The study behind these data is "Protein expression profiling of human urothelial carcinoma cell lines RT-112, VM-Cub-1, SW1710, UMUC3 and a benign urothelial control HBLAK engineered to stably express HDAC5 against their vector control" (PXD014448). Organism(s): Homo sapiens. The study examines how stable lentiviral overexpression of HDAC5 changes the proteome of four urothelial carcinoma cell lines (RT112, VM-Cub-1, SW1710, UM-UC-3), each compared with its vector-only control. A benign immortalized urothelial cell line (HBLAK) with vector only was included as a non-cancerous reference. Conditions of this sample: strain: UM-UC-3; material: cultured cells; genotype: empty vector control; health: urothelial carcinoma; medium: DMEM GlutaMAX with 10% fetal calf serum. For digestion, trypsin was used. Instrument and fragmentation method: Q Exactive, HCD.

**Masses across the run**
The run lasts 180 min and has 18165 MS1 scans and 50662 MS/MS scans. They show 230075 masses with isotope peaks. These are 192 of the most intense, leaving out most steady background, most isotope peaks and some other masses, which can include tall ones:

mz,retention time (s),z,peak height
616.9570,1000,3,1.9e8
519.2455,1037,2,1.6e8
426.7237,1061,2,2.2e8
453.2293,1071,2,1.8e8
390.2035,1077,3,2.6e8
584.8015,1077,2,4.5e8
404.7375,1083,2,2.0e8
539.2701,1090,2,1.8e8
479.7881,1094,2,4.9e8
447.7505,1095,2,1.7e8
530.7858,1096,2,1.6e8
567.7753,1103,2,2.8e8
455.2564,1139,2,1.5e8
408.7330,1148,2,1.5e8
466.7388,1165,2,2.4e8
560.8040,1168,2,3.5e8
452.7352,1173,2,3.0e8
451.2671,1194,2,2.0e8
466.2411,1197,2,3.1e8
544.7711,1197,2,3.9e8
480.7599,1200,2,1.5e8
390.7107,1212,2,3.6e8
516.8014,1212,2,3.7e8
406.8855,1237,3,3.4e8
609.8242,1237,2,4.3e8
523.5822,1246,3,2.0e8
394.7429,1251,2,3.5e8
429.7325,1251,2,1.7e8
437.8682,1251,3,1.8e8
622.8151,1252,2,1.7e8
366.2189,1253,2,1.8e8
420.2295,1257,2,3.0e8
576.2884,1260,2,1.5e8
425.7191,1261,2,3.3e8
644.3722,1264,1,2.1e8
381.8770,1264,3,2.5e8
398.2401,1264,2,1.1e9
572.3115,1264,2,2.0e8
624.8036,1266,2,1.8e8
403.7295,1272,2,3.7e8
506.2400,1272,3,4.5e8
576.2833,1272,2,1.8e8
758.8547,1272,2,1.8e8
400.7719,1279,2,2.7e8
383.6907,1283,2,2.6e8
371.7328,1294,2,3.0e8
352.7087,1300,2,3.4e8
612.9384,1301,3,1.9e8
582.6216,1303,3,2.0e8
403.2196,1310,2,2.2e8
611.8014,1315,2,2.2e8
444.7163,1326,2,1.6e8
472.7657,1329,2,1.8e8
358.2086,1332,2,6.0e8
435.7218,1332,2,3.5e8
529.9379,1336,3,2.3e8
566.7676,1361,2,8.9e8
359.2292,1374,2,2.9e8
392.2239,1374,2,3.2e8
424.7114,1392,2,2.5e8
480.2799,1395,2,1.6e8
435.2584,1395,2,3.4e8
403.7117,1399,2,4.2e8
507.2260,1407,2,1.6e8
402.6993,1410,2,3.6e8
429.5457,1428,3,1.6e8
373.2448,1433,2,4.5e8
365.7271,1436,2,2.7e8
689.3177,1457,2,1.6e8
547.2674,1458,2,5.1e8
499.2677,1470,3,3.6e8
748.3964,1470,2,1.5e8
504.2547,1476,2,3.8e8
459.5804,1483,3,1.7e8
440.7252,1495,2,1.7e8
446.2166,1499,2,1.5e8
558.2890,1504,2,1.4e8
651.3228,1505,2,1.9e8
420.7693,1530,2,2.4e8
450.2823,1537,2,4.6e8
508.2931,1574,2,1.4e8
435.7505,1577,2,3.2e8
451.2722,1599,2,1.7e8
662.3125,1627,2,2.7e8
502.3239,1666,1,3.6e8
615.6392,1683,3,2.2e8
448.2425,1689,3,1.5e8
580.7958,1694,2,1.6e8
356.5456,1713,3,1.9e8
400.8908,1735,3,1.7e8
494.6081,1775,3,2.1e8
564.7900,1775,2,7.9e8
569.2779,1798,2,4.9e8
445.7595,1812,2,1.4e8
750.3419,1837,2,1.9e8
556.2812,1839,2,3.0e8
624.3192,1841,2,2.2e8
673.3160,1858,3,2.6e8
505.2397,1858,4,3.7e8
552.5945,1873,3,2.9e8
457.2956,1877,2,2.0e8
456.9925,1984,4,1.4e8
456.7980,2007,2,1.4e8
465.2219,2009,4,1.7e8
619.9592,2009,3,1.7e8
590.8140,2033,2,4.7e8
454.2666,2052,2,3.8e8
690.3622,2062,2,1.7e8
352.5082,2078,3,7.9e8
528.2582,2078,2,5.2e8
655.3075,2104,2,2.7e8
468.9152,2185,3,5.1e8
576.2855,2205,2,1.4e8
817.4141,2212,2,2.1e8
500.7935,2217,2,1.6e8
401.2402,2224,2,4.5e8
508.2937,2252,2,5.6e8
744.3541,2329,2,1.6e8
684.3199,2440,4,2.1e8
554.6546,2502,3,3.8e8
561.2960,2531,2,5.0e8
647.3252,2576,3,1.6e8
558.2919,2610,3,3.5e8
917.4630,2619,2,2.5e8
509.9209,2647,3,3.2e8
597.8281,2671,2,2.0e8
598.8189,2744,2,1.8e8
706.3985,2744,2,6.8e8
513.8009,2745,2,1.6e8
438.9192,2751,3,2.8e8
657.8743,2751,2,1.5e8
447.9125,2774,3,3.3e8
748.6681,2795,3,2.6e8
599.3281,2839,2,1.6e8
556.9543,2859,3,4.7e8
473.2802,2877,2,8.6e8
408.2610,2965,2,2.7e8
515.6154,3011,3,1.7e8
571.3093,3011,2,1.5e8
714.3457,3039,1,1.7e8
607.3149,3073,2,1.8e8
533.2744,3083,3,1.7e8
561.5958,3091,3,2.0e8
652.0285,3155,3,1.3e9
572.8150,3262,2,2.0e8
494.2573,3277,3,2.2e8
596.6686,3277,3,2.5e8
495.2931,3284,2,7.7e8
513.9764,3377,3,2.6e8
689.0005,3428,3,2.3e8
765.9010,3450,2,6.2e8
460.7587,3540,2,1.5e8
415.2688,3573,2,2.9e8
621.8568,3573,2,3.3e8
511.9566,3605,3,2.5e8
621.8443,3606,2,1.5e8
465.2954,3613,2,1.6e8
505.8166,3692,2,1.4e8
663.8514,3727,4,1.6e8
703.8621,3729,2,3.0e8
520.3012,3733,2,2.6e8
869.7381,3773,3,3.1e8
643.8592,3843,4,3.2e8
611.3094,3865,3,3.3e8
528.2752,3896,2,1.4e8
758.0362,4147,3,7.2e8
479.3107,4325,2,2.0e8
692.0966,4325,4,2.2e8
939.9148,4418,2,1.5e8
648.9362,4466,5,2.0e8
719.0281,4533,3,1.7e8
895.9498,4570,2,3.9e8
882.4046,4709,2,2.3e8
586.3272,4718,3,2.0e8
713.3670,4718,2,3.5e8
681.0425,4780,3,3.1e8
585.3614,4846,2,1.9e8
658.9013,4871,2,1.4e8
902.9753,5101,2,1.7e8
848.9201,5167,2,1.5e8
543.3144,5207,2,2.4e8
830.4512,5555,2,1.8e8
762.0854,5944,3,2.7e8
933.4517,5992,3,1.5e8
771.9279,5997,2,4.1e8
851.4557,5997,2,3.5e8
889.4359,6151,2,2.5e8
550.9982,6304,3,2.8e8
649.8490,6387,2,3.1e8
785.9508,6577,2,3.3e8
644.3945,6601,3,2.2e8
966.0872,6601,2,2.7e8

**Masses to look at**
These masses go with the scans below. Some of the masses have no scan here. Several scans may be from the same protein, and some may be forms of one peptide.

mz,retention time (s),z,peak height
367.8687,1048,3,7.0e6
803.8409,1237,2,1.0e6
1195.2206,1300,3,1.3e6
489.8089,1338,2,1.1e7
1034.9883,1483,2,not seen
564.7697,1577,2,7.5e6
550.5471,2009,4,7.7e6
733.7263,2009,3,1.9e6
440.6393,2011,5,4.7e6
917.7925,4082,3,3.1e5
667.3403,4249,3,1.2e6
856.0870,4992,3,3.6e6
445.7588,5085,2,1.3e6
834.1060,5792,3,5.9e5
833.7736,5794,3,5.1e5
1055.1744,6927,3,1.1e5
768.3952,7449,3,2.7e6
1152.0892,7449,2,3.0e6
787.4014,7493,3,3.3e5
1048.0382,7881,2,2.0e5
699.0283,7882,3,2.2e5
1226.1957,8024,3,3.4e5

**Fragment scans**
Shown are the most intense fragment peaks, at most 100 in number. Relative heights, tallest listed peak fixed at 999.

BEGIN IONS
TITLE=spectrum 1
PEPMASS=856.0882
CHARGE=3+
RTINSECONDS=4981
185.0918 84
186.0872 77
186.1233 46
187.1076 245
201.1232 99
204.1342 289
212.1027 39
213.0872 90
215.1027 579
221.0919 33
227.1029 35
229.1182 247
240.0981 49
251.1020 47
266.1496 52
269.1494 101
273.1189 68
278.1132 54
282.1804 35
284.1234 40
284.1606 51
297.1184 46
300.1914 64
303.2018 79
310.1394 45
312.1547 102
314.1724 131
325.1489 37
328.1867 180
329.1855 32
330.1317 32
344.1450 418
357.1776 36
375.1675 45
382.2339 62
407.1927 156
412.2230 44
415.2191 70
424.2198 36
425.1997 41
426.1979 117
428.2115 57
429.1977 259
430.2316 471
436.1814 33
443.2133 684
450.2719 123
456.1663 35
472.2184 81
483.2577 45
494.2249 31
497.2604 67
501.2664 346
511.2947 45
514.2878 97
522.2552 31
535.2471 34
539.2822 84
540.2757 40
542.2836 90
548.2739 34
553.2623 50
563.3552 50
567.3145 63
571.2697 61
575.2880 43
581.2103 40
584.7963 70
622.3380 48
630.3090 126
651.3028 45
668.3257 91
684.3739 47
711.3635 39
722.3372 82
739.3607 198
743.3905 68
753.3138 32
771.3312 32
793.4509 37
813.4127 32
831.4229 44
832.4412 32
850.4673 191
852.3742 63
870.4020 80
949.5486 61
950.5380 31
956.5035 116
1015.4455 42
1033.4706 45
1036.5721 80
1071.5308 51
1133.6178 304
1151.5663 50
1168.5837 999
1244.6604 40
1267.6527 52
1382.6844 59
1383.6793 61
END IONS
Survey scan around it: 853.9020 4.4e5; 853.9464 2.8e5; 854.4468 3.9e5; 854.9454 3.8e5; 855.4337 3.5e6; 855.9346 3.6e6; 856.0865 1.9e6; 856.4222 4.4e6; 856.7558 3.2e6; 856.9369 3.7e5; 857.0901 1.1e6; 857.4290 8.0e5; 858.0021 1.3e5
Rank 1: YGGPPPDSVYSGQQPSVGTEIFVGK
How sure: 0.99
Protein: Heterogeneous nuclear ribonucleoprotein Q (SYNCRIP, O60506)
Assignments: 186.1233: y2-H2O; 187.1076: y2-NH3; 204.1342: y2; 212.1027: GGP internal; 221.0919: b2; 266.1496: PSV-H2O internal; 273.1189: SGQ internal; 278.1132: b3; 282.1804: y5(2+); 284.1606: PSV internal; 303.2018: y3; 310.1394: PPD internal; 375.1675: b4; 407.1927: PPPD internal; 436.1814: YSGQ internal; 450.2719: y4; 472.2184: b5; 494.2249: PPPDS internal; 563.3552: y5; 567.3145: y11(2+); 571.2697: PSVGTE internal; 622.3380: y12-H2O(2+); 753.3138: b8-H2O; 771.3312: b8; 793.4509: y7; 850.4673: y8; 870.4020: b9; 949.5486: y9; 1015.4455: b10-H2O; 1033.4706: b10; 1036.5721: y10; 1133.6178: y11; 1244.6604: y12-NH3

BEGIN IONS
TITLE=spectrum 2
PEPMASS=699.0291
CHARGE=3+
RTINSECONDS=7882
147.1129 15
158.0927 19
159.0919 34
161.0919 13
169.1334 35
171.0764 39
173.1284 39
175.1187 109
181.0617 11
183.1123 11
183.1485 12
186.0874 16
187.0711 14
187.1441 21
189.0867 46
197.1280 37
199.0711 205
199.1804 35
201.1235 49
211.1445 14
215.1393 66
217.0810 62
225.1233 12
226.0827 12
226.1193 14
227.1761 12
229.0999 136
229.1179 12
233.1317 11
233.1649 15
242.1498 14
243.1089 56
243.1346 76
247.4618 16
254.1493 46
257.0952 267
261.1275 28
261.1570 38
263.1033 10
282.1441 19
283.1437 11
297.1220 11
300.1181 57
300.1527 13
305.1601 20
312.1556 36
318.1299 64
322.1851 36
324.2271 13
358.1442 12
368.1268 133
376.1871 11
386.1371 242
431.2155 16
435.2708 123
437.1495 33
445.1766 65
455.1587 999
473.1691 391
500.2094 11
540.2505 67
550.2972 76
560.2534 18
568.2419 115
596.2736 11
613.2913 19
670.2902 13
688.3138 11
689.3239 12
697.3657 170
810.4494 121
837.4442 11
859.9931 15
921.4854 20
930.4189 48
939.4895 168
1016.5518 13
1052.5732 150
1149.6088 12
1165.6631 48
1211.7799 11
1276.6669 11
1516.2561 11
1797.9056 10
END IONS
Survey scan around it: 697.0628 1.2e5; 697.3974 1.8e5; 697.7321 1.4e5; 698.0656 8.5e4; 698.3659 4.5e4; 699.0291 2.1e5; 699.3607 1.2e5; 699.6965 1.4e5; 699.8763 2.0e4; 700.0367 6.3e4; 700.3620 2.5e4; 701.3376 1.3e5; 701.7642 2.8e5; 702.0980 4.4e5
Rank 1: TSEIEGANQLLELFDLFR
How sure: 0.99
Protein: Magnesium-dependent phosphatase 1 (MDP1, Q86V88)
Assignments: 158.0927: y1-NH3; 161.0919: a2; 171.0764: b2-H2O; 175.1187: y1; 189.0867: b2; 243.1089: GAN internal; 282.1441: IEG-H2O internal; 300.1181: b3-H2O; 300.1527: IEG internal; 305.1601: y2-NH3; 318.1299: b3; 322.1851: y2; 376.1871: LFD internal; 431.2155: b4; 435.2708: y3; 550.2972: y4; 560.2534: b5; 688.3138: b7; 697.3657: y5; 810.4494: y6; 921.4854: y7-H2O; 930.4189: b9; 939.4895: y7; 1052.5732: y8; 1165.6631: y9

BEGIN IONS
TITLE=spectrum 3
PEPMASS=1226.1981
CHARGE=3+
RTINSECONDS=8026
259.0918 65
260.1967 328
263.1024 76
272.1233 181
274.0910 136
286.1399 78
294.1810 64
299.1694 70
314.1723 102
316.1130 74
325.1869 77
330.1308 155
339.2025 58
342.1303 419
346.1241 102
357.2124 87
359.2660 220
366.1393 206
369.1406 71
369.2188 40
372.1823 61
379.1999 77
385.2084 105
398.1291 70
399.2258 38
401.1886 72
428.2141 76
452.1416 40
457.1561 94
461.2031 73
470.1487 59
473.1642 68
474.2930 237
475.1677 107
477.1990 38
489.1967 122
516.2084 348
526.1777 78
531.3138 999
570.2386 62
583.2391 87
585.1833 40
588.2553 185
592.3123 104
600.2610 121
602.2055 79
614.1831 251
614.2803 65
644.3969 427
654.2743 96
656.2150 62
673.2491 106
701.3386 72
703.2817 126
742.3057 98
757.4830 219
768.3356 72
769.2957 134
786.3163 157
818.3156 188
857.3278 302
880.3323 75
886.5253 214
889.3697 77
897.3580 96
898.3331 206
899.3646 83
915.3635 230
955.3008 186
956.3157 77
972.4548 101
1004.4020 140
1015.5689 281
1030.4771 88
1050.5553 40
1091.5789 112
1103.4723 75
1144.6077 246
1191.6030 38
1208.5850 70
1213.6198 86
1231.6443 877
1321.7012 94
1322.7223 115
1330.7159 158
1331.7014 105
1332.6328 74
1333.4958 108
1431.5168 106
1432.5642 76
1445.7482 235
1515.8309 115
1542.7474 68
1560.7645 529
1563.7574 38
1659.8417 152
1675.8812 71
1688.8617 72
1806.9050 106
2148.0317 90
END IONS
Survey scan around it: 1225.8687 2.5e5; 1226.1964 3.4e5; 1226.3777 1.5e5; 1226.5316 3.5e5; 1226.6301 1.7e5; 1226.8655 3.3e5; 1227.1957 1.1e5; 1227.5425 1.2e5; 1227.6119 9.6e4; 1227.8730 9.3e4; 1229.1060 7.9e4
Rank 1: unidentified

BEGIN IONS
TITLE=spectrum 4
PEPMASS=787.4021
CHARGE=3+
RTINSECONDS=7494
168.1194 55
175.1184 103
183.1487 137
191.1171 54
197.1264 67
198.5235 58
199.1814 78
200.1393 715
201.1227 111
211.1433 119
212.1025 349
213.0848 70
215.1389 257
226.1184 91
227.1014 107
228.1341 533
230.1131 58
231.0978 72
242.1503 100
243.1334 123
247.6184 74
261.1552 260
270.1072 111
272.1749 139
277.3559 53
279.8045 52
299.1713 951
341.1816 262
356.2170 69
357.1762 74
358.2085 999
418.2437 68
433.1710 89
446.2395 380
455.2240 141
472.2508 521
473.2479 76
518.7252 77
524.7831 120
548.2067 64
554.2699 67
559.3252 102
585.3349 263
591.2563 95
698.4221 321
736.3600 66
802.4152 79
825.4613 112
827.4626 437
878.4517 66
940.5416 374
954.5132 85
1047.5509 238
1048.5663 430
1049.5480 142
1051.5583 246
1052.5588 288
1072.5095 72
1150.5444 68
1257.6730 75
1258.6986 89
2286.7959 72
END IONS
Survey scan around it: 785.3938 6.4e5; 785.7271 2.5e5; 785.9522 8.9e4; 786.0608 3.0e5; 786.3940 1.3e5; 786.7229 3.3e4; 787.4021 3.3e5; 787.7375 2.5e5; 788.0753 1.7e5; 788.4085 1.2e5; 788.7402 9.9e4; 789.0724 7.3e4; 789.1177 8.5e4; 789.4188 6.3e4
Rank 1: [+57.0215]-GLAFIQDPDGYWIEILNPNK
How sure: 0.75
Other contenders: other (prob. 0.25)
Protein: Lactoylglutathione lyase (GLO1, Q04760), if the peptide is right
Assignments: 200.1393: a2; 212.1025: NP internal; 213.0848: DP internal; 215.1389: IE-CO internal; 228.1341: b2; 242.1503: IQ internal; 243.1334: IE internal; 261.1552: y2; 270.1072: PDG internal; 299.1713: b3; 341.1816: y3-NH3; 356.2170: IEI internal; 357.1762: IQD internal; 358.2085: y3; 418.2437: a4; 433.1710: PDGY internal; 446.2395: b4; 455.2240: y4-NH3; 472.2508: y4; 559.3252: b5; 585.3349: y5; 698.4221: y6; 802.4152: b7; 827.4626: y7; 940.5416: y8

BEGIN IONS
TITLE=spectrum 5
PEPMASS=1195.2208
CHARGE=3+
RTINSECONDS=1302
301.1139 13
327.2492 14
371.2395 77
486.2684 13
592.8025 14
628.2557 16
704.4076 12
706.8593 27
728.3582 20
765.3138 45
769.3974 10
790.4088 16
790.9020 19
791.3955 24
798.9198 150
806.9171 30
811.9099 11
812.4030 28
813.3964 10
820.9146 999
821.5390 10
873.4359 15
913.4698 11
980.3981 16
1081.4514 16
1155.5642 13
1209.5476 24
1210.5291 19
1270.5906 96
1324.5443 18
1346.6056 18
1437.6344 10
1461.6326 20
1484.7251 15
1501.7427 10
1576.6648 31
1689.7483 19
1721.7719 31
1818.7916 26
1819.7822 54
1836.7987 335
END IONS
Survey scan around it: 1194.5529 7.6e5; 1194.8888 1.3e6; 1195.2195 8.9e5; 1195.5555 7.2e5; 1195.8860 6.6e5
Rank 1: no peptide assigned

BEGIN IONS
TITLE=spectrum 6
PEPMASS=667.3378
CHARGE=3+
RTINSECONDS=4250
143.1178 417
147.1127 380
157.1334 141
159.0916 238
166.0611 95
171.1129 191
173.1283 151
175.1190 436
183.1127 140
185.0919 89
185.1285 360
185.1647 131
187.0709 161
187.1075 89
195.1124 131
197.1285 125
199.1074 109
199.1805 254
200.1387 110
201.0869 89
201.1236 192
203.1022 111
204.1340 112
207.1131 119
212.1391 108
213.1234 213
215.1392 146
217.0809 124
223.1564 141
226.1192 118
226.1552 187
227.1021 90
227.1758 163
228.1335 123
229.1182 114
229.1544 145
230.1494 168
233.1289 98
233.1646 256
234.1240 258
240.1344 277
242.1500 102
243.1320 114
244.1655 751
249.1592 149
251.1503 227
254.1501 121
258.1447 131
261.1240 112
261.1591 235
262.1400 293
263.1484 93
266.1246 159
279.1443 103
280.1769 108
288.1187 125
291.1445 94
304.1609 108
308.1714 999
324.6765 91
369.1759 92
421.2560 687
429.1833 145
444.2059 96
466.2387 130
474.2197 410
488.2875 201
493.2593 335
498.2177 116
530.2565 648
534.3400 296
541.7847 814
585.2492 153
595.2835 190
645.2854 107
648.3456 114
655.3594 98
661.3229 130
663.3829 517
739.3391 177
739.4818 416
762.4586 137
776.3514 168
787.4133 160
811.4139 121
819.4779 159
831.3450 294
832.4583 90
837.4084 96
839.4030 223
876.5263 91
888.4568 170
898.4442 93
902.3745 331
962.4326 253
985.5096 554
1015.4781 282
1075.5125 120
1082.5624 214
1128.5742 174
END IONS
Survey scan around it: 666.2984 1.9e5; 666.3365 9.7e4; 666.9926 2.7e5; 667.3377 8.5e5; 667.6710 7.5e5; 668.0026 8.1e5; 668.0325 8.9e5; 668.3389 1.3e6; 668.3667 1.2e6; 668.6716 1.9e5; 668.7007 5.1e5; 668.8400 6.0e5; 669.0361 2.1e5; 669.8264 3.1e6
Rank 1: [+57.0215]-VTEGLTDVILYHQPDDK
How sure: 0.75
Other contenders: other (prob. 0.25)
Protein: Heterogeneous nuclear ribonucleoprotein Q (SYNCRIP, O60506), if the peptide is right
Assignments: 147.1127: y1; 230.1494: a2; 240.1344: b2-H2O; 258.1447: b2; 262.1400: y2; 369.1759: b3-H2O; 444.2059: b4; 474.2197: y4; 585.2492: y5-NH3; 661.3229: prec-H2O(3+); 739.3391: y6; 985.5096: b9; 1015.4781: y8; 1128.5742: y9

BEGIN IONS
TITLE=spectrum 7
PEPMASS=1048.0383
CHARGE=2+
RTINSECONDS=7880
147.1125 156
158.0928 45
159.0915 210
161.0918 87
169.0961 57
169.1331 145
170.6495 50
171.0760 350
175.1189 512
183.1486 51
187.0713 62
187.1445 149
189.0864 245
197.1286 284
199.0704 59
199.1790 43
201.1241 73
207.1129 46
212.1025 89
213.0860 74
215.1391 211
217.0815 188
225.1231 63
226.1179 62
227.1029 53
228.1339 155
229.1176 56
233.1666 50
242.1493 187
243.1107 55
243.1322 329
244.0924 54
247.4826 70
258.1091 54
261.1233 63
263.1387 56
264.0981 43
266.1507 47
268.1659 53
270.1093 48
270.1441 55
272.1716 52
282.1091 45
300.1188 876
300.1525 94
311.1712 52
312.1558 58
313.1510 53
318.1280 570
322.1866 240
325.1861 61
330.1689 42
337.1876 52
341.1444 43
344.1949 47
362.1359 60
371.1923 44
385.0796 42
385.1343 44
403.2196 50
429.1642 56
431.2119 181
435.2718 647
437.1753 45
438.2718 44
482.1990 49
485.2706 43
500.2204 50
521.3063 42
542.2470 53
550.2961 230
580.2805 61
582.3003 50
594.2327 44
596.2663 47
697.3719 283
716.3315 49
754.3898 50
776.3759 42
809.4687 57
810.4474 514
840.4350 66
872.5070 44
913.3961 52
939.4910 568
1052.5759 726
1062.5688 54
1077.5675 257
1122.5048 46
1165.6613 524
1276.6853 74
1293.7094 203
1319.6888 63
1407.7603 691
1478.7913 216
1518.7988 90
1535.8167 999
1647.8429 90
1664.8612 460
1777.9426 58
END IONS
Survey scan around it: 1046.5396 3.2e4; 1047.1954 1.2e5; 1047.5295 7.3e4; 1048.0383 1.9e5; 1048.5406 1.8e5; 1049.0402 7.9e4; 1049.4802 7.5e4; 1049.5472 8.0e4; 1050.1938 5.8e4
Same neutral mass as scan 2, in a different charge state and at about the same time. Recurring here: that scan's y2, y3, y4, y5, y6, y7, y8 and y9.
Rank 1: TSEIEGANQLLELFDLFR
How sure: 0.99
Protein: Magnesium-dependent phosphatase 1 (MDP1, Q86V88)
Assignments: 158.0928: y1-NH3; 161.0918: a2; 171.0760: b2-H2O; 175.1189: y1; 187.0713: EG internal; 189.0864: b2; 199.0704: SE-H2O internal; 201.1241: DL-CO internal; 215.1391: EI-CO internal; 217.0815: SE internal; 225.1231: EI-H2O internal; 229.1176: DL internal; 242.1493: QL internal; 243.1322: EI internal; 258.1091: EGA internal; 300.1188: b3-H2O; 300.1525: IEG internal; 318.1280: b3; 322.1866: y2; 371.1923: IEGA internal; 403.2196: a4; 431.2119: b4; 435.2718: y3; 542.2470: b5-H2O; 550.2961: y4; 697.3719: y5; 810.4474: y6; 939.4910: y7; 1052.5759: y8; 1165.6613: y9; 1276.6853: y10-NH3; 1293.7094: y10; 1407.7603: y11; 1478.7913: y12; 1518.7988: y13-NH3; 1535.8167: y13; 1647.8429: y14-NH3; 1664.8612: y14; 1777.9426: y15

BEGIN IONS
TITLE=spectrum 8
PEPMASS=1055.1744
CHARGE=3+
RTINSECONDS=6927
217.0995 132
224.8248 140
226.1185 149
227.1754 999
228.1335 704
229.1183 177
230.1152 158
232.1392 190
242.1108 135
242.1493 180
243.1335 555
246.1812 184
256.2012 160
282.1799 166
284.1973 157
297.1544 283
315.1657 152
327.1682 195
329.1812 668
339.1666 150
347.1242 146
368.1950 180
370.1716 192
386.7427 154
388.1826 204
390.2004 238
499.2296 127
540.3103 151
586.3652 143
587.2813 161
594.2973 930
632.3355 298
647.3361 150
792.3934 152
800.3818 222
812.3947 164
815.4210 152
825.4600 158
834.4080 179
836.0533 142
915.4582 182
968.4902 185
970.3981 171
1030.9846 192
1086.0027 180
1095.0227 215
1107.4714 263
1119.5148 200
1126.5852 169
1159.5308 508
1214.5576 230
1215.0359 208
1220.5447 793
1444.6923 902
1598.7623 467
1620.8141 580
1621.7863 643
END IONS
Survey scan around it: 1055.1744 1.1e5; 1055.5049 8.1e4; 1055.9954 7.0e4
Rank 1: TNLEFLQEQFN[+0.9840]SIAAHVLHC[+57.0215]TDSGFGAR
How sure: 0.75
Other contenders: other (prob. 0.25)
Protein: Large proline-rich protein BAG6 (BAG6, P46379), if the peptide is right
Assignments: 329.1812: b3; 390.2004: LEF internal; 587.2813: b5-H2O; 594.2973: y6; 970.3981: y9; 1030.9846: y19(2+); 1086.0027: y20-H2O(2+); 1095.0227: y20(2+); 1107.4714: y10; 1159.5308: y21(2+); 1214.5576: y22-H2O(2+); 1215.0359: y22-NH3(2+); 1220.5447: y11; 1598.7623: y15

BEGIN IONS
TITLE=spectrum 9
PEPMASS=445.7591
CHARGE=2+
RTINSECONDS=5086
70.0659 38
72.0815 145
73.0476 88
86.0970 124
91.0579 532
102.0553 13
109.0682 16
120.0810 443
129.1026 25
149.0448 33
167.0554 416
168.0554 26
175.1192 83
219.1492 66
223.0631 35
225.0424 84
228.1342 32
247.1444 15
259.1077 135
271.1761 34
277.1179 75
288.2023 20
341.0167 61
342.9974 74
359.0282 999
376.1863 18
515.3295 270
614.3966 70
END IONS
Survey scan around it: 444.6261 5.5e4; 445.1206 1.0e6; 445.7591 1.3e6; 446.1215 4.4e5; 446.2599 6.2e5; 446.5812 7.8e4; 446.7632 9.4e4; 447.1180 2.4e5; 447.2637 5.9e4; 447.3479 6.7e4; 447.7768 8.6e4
Rank 1: [+42.0106]-SFVAGVIR
How sure: 0.99
Protein: DNA mismatch repair protein Mlh1 (MLH1, P40692)
Assignments: 72.0815: imm(V); 86.0970: imm(L/I); 102.0553: a1; 120.0810: imm(F); 175.1192: y1; 228.1342: VAG internal; 259.1077: b2-H2O; 271.1761: y2-NH3; 277.1179: b2; 288.2023: y2; 376.1863: b3; 515.3295: y5; 614.3966: y6

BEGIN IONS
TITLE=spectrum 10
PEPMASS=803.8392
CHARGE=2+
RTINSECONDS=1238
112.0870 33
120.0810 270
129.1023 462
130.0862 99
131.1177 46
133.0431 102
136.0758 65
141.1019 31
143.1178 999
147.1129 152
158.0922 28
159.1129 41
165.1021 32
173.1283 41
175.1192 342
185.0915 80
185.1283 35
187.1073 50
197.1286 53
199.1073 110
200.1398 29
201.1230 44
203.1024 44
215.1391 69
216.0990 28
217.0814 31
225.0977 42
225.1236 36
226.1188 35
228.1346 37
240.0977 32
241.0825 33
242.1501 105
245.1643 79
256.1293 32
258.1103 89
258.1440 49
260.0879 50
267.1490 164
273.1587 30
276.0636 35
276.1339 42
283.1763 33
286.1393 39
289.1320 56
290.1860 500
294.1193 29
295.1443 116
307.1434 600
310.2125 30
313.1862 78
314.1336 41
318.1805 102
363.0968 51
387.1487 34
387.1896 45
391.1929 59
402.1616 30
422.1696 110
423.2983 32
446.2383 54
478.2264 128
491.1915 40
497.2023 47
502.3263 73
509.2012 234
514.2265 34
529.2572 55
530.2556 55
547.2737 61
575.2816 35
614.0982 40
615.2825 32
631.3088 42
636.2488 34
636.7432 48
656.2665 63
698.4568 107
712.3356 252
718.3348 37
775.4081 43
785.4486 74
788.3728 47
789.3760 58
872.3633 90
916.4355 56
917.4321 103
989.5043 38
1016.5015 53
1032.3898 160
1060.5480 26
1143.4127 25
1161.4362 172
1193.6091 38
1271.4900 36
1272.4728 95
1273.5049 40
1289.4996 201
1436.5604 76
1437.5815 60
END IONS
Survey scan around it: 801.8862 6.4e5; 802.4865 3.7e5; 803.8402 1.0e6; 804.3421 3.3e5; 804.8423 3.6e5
Rank 1: [+57.0215]-LFQEC[+57.0215]C[+57.0215]PHSTDR
How sure: 0.75
Other contenders: other (prob. 0.25)
Protein: Heterogeneous nuclear ribonucleoprotein K (HNRNPK, P61978), if the peptide is right
Assignments: 112.0870: imm(R-NH3); 120.0810: imm(F); 133.0431: imm(C(cam)); 143.1178: a1; 158.0922: y1-NH3; 175.1192: y1; 217.0814: TD internal; 225.0977: HS internal; 240.0977: QE-H2O internal; 258.1103: QE internal; 276.1339: FQ internal; 290.1860: a2; 318.1805: b2; 391.1929: y3; 446.2383: b3; 478.2264: y4; 575.2816: b4; 615.2825: y5; 636.2488: y10-H2O(2+); 636.7432: y10-NH3(2+); 712.3356: y6; 872.3633: y7; 1032.3898: y8; 1143.4127: y9-H2O; 1161.4362: y9; 1271.4900: y10-H2O; 1272.4728: y10-NH3; 1289.4996: y10; 1436.5604: y11

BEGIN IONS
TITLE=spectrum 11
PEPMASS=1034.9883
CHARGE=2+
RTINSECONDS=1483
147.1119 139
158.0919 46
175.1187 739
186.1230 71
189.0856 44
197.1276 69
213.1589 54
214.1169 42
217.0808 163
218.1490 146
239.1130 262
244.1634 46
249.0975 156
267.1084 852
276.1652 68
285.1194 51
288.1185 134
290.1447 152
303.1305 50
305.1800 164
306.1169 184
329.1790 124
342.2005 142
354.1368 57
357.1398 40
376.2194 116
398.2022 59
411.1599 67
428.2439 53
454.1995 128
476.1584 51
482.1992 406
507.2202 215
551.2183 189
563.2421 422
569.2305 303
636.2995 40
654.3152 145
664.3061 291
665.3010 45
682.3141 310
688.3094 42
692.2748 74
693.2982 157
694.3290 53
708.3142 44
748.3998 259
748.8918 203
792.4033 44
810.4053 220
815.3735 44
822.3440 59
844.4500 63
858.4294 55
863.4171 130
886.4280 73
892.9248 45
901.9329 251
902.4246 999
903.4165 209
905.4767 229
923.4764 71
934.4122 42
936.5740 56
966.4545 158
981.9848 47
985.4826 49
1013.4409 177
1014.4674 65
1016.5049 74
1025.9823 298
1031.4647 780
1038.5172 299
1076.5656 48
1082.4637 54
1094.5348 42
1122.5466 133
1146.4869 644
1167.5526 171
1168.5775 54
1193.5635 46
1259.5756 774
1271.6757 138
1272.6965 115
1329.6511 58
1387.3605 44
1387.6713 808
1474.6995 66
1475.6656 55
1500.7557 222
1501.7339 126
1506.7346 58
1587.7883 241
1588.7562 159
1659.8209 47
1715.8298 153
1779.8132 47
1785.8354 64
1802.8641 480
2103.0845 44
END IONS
Rank 1: HESGASIKIDEPLEGSEDR
How sure: 0.90
Protein: Heterogeneous nuclear ribonucleoprotein K (HNRNPK, P61978)
Assignments: 158.0919: y1-NH3; 175.1187: y1; 189.0856: ES-CO internal; 217.0808: ES internal; 239.1130: a2; 249.0975: b2-H2O; 267.1084: b2; 290.1447: y2; 303.1305: SGAS internal; 329.1790: GASI internal; 354.1368: b3; 411.1599: b4; 454.1995: a5; 482.1992: b5; 551.2183: b6-H2O; 563.2421: y5; 569.2305: b6; 654.3152: a7; 664.3061: b7-H2O; 682.3141: b7; 692.2748: y6; 694.3290: y12(2+); 792.4033: b8-H2O; 810.4053: b8; 858.4294: y16(2+); 892.9248: y17-H2O(2+); 901.9329: y17(2+); 902.4246: y8; 905.4767: b9-H2O; 923.4764: b9; 966.4545: y18(2+); 1013.4409: y9-H2O; 1025.9823: prec-H2O(2+); 1031.4647: y9; 1038.5172: b10; 1146.4869: y10; 1167.5526: b11; 1259.5756: y11; 1387.6713: y12; 1500.7557: y13; 1506.7346: b14; 1587.7883: y14; 1715.8298: y16; 1779.8132: b17; 1785.8354: y17-NH3; 1802.8641: y17

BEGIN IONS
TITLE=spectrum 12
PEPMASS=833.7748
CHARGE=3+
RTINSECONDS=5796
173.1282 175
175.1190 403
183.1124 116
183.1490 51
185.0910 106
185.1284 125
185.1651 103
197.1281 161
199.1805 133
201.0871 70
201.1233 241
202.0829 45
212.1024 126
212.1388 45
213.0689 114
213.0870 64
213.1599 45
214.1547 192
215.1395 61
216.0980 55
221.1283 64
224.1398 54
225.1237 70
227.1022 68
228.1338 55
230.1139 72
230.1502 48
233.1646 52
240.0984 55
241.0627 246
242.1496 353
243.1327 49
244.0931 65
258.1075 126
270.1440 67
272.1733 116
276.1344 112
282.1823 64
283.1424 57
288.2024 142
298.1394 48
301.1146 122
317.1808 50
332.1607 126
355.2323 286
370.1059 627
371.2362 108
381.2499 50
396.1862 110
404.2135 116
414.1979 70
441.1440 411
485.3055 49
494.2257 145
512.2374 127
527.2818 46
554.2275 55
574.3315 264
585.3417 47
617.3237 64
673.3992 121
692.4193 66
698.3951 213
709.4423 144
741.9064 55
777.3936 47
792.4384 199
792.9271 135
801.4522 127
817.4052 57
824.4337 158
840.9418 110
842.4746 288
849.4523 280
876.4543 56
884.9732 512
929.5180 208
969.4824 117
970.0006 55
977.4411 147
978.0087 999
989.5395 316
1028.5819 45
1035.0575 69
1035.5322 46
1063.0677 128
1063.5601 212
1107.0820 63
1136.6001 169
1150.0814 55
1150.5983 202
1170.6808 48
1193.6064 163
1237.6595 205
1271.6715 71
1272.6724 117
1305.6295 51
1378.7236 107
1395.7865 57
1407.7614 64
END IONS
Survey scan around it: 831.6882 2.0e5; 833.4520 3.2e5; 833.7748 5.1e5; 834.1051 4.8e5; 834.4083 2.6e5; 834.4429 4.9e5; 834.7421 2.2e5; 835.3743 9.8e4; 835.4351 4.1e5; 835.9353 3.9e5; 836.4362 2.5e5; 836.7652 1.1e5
Rank 1: LSSSGIWANTSPEAELFPALRPR
How sure: 0.99
Protein: Tripartite motif-containing protein 26 (TRIM26, Q12899)
Assignments: 173.1282: a2; 175.1190: y1; 183.1124: b2-H2O; 201.1233: b2; 270.1440: b3-H2O; 272.1733: y2; 282.1823: PAL internal; 298.1394: PEA internal; 355.2323: y6(2+); 414.1979: b5-H2O; 485.3055: y8(2+); 527.2818: b6-H2O; 585.3417: y10(2+); 692.4193: y6-NH3; 698.3951: y12(2+); 709.4423: y6; 741.9064: y13(2+); 792.4384: y14(2+); 840.9418: y15-NH3(2+); 849.4523: y15(2+); 876.4543: y16-NH3(2+); 884.9732: y16(2+); 969.4824: y17-NH3(2+); 978.0087: y17(2+); 1063.0677: y19(2+); 1063.5601: y19(2+) iso1; 1150.0814: y21(2+); 1193.6064: y22(2+); 1378.7236: y12-NH3; 1395.7865: y12

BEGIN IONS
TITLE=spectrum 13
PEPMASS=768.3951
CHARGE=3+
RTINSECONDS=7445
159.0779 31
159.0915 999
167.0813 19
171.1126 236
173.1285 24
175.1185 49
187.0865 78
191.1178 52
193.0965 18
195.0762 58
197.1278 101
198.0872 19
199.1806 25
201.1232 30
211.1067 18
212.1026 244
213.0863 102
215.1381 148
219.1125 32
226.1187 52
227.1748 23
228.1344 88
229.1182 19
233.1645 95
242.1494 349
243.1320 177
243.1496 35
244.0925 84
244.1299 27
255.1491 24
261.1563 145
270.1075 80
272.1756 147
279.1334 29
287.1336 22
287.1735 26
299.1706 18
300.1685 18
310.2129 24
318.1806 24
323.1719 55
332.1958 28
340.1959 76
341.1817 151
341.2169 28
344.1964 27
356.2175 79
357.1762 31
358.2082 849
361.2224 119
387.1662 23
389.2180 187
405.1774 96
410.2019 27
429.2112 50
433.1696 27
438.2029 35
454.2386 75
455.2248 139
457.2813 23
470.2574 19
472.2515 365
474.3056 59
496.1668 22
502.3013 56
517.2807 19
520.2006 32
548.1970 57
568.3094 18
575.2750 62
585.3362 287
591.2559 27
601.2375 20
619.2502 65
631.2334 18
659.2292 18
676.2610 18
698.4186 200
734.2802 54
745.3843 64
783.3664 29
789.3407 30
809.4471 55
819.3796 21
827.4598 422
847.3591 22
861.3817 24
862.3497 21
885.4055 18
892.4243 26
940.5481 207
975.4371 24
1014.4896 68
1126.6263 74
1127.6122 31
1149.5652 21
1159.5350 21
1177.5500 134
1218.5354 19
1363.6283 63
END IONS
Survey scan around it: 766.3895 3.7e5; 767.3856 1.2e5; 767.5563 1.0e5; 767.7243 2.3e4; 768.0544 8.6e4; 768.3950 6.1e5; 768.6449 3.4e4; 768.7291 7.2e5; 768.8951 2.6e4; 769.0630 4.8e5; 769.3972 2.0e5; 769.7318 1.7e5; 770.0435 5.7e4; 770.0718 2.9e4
Rank 1: GLAFIQDPDGYWIEILNPNK
How sure: 0.99
Protein: Lactoylglutathione lyase (GLO1, Q04760)
Assignments: 159.0915: imm(W); 171.1126: b2; 191.1178: AF-CO internal; 199.1806: IL-CO internal; 212.1026: NP internal; 213.0863: DP internal; 215.1381: IE-CO internal; 219.1125: AF internal; 227.1748: IL internal; 228.1344: LN internal; 242.1494: b3; 243.1320: IE internal; 244.0925: QD internal; 244.1299: y2-NH3; 261.1563: y2; 270.1075: PDG internal; 272.1756: WI-CO internal; 300.1685: WI internal; 332.1958: LAF internal; 340.1959: y3-H2O; 341.1817: y3-NH3; 341.2169: ILN internal; 356.2175: IEI internal; 357.1762: IQD internal; 358.2082: y3; 361.2224: a4; 389.2180: b4; 429.2112: WIE internal; 433.1696: PDGY internal; 454.2386: y4-H2O; 455.2248: y4-NH3; 470.2574: EILN internal; 472.2515: y4; 474.3056: a5; 502.3013: b5; 568.3094: y5-NH3; 585.3362: y5; 619.2502: PDGYW internal; 698.4186: y6; 745.3843: b7; 809.4471: y7-H2O; 827.4598: y7; 940.5481: y8; 1014.4896: b10; 1126.6263: y9; 1159.5350: b11-H2O; 1177.5500: b11; 1363.6283: b12

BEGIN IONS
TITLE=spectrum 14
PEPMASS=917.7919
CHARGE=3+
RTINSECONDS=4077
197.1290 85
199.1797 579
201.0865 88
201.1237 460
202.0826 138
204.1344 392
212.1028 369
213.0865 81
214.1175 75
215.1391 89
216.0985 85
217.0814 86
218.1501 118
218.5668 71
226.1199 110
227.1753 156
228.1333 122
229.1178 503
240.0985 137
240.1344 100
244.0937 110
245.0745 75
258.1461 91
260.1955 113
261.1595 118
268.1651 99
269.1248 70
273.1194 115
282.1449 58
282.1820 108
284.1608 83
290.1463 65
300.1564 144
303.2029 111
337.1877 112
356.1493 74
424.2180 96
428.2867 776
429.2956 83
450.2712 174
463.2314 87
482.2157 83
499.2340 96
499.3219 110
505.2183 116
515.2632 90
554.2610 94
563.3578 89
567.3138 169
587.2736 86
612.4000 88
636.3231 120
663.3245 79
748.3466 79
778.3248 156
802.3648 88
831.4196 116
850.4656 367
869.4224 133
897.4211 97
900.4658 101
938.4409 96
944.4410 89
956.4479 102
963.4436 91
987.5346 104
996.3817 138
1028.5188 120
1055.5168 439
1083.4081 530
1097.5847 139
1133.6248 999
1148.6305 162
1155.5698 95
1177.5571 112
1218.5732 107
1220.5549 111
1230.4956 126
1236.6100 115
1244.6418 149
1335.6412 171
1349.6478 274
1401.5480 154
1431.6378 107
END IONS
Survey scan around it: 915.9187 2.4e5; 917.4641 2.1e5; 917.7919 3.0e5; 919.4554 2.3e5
Rank 1: [+57.0215]-KYGGPPPDSVYSGQQPSVGTEIFVGK
How sure: 0.20
Other contenders: K[+57.0215]YGGPPPDSVYSGQQPSVGTEIFVGK (prob. 0.10); other (prob. 0.70)
Protein: Heterogeneous nuclear ribonucleoprotein Q (SYNCRIP, O60506), if the peptide is right
Assignments for the first candidate: 204.1344: y2; 212.1028: GGP internal; 240.1344: VGT-H2O internal; 258.1461: VGT internal; 273.1194: SGQ internal; 282.1820: y5(2+); 284.1608: PSV internal; 303.2029: y3; 450.2712: y4; 463.2314: b4; 563.3578: y5; 567.3138: y11(2+); 850.4656: y8; 869.4224: b8; 938.4409: b9-H2O; 956.4479: b9; 1055.5168: b10; 1133.6248: y11; 1218.5732: b11; 1244.6418: y12-NH3

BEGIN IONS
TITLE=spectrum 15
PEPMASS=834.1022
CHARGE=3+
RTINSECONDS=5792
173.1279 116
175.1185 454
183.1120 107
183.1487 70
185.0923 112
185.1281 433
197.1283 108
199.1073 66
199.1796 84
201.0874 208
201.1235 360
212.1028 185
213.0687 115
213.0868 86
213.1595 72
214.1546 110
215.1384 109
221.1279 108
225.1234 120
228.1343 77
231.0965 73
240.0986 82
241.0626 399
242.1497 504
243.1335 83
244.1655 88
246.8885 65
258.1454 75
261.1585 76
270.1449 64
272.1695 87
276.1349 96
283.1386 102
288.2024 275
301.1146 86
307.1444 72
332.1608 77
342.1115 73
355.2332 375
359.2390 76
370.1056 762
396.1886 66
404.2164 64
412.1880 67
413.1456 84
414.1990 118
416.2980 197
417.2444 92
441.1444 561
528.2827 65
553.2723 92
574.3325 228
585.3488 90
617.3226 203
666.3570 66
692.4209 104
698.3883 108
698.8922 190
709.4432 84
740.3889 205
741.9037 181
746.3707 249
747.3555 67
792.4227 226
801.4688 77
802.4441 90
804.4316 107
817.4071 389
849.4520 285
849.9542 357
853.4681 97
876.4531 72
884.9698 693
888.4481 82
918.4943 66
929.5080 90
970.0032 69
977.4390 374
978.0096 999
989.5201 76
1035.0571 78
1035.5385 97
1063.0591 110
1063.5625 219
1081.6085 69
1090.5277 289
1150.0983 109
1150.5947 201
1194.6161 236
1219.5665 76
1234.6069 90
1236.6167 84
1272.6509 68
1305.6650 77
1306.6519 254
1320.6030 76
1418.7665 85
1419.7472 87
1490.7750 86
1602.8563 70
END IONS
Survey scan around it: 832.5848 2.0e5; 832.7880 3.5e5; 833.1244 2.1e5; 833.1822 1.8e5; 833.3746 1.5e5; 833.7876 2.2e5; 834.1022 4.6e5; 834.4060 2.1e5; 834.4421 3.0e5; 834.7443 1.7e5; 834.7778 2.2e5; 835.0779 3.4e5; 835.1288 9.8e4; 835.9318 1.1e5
Rank 1: LSSSGIWANTSPEAELFPALRPR as its M+1 isotope
How sure: 0.70
Other contenders: other (prob. 0.30)
Protein: Tripartite motif-containing protein 26 (TRIM26, Q12899), if the peptide is right
Assignments: 173.1279: a2; 175.1185: y1; 183.1120: b2-H2O; 201.1235: b2; 258.1454: SGI internal; 270.1449: b3-H2O; 272.1695: y2; 414.1990: b5-H2O; 585.3488: y10(2+); 692.4209: y6-NH3; 698.3883: y12(2+); 698.8922: y12(2+) iso1; 709.4432: y6; 741.9037: y13(2+); 792.4227: y14(2+); 849.4520: y15(2+); 849.9542: y15(2+) iso1; 876.4531: y16-NH3(2+); 884.9698: y16(2+); 978.0096: y17(2+); 1063.0591: y19(2+); 1063.5625: y19(2+) iso1; 1081.6085: y9-NH3; 1150.0983: y21(2+); 1150.5947: y21(2+) iso1

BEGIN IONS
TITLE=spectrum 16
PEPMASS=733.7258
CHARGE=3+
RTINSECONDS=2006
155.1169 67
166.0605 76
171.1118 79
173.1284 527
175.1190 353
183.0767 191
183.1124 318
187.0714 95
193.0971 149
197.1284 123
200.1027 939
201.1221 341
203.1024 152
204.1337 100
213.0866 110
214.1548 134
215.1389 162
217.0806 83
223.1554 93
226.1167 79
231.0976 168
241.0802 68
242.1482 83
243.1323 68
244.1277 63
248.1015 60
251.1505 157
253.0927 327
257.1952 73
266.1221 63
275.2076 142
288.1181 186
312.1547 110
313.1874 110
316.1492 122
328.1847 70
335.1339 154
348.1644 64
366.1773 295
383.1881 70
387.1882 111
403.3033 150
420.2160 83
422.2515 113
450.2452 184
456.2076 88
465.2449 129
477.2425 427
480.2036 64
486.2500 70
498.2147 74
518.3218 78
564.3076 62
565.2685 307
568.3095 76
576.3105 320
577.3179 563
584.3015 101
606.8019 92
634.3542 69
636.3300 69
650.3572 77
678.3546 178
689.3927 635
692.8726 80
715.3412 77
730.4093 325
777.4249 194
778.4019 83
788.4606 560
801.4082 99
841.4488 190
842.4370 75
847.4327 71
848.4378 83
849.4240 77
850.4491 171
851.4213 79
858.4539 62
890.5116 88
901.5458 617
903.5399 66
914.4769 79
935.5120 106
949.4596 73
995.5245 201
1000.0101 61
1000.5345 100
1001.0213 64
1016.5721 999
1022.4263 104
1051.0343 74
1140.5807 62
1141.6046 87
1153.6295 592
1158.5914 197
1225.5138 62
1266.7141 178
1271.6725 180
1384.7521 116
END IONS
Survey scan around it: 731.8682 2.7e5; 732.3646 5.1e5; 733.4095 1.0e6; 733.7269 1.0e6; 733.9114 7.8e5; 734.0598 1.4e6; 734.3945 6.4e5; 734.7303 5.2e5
Rank 1: VTEGLTDVILYHQPDDKKK
How sure: 0.99
Protein: Heterogeneous nuclear ribonucleoprotein Q (SYNCRIP, O60506)
Assignments: 173.1284: a2; 183.1124: b2-H2O; 201.1221: b2; 251.1505: y4-NH3(2+); 257.1952: y2-H2O; 275.2076: y2; 288.1181: TEG internal; 312.1547: b3-H2O; 316.1492: TDV internal; 328.1847: DVI internal; 387.1882: b4; 403.3033: y3; 456.2076: PDDK internal; 518.3218: y4; 584.3015: PDDKK internal; 636.3300: y10(2+); 692.8726: y11(2+); 730.4093: y6; 841.4488: y7-NH3; 850.4491: y14(2+); 858.4539: y7; 935.5120: y16(2+); 995.5245: y8; 1000.0101: y17(2+); 1140.5807: y9-H2O; 1158.5914: y9; 1271.6725: y10; 1384.7521: y11

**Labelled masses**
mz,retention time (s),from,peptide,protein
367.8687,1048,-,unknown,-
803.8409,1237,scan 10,[+57.0215]-LFQEC[+57.0215]C[+57.0215]PHSTDR (uncertain),"HNRNPK, if the peptide is right"
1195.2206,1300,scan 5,unknown,-
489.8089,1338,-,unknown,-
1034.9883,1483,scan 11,HESGASIKIDEPLEGSEDR,HNRNPK
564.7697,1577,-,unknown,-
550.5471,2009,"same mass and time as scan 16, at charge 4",VTEGLTDVILYHQPDDKKK,SYNCRIP
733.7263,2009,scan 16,VTEGLTDVILYHQPDDKKK,SYNCRIP
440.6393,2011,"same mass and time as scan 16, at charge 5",VTEGLTDVILYHQPDDKKK,SYNCRIP
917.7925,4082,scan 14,[+57.0215]-KYGGPPPDSVYSGQQPSVGTEIFVGK (only a guess),"SYNCRIP, if the peptide is right"
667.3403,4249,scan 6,[+57.0215]-VTEGLTDVILYHQPDDK (uncertain),"SYNCRIP, if the peptide is right"
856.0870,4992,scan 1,YGGPPPDSVYSGQQPSVGTEIFVGK,SYNCRIP
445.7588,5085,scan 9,[+42.0106]-SFVAGVIR,MLH1
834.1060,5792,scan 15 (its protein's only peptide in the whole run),LSSSGIWANTSPEAELFPALRPR as its M+1 isotope (uncertain),"TRIM26, if the peptide is right (rests on one peptide)"
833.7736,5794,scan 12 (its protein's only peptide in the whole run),LSSSGIWANTSPEAELFPALRPR,TRIM26 (rests on one peptide)
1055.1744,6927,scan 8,TNLEFLQEQFN[+0.9840]SIAAHVLHC[+57.0215]TDSGFGAR (uncertain),"BAG6, if the peptide is right"
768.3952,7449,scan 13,GLAFIQDPDGYWIEILNPNK,GLO1
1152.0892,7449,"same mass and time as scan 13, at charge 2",GLAFIQDPDGYWIEILNPNK,GLO1
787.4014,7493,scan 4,[+57.0215]-GLAFIQDPDGYWIEILNPNK (uncertain),"GLO1, if the peptide is right"
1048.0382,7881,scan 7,TSEIEGANQLLELFDLFR,MDP1
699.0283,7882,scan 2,TSEIEGANQLLELFDLFR,MDP1
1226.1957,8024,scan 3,unknown,-

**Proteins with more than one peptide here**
- Scans 1 and 16: 2 peptides of Heterogeneous nuclear ribonucleoprotein Q (SYNCRIP, O60506). These scans cover residues 144-168 and 266-284 of its 623 residues. Scans 6 and 14 may belong here too.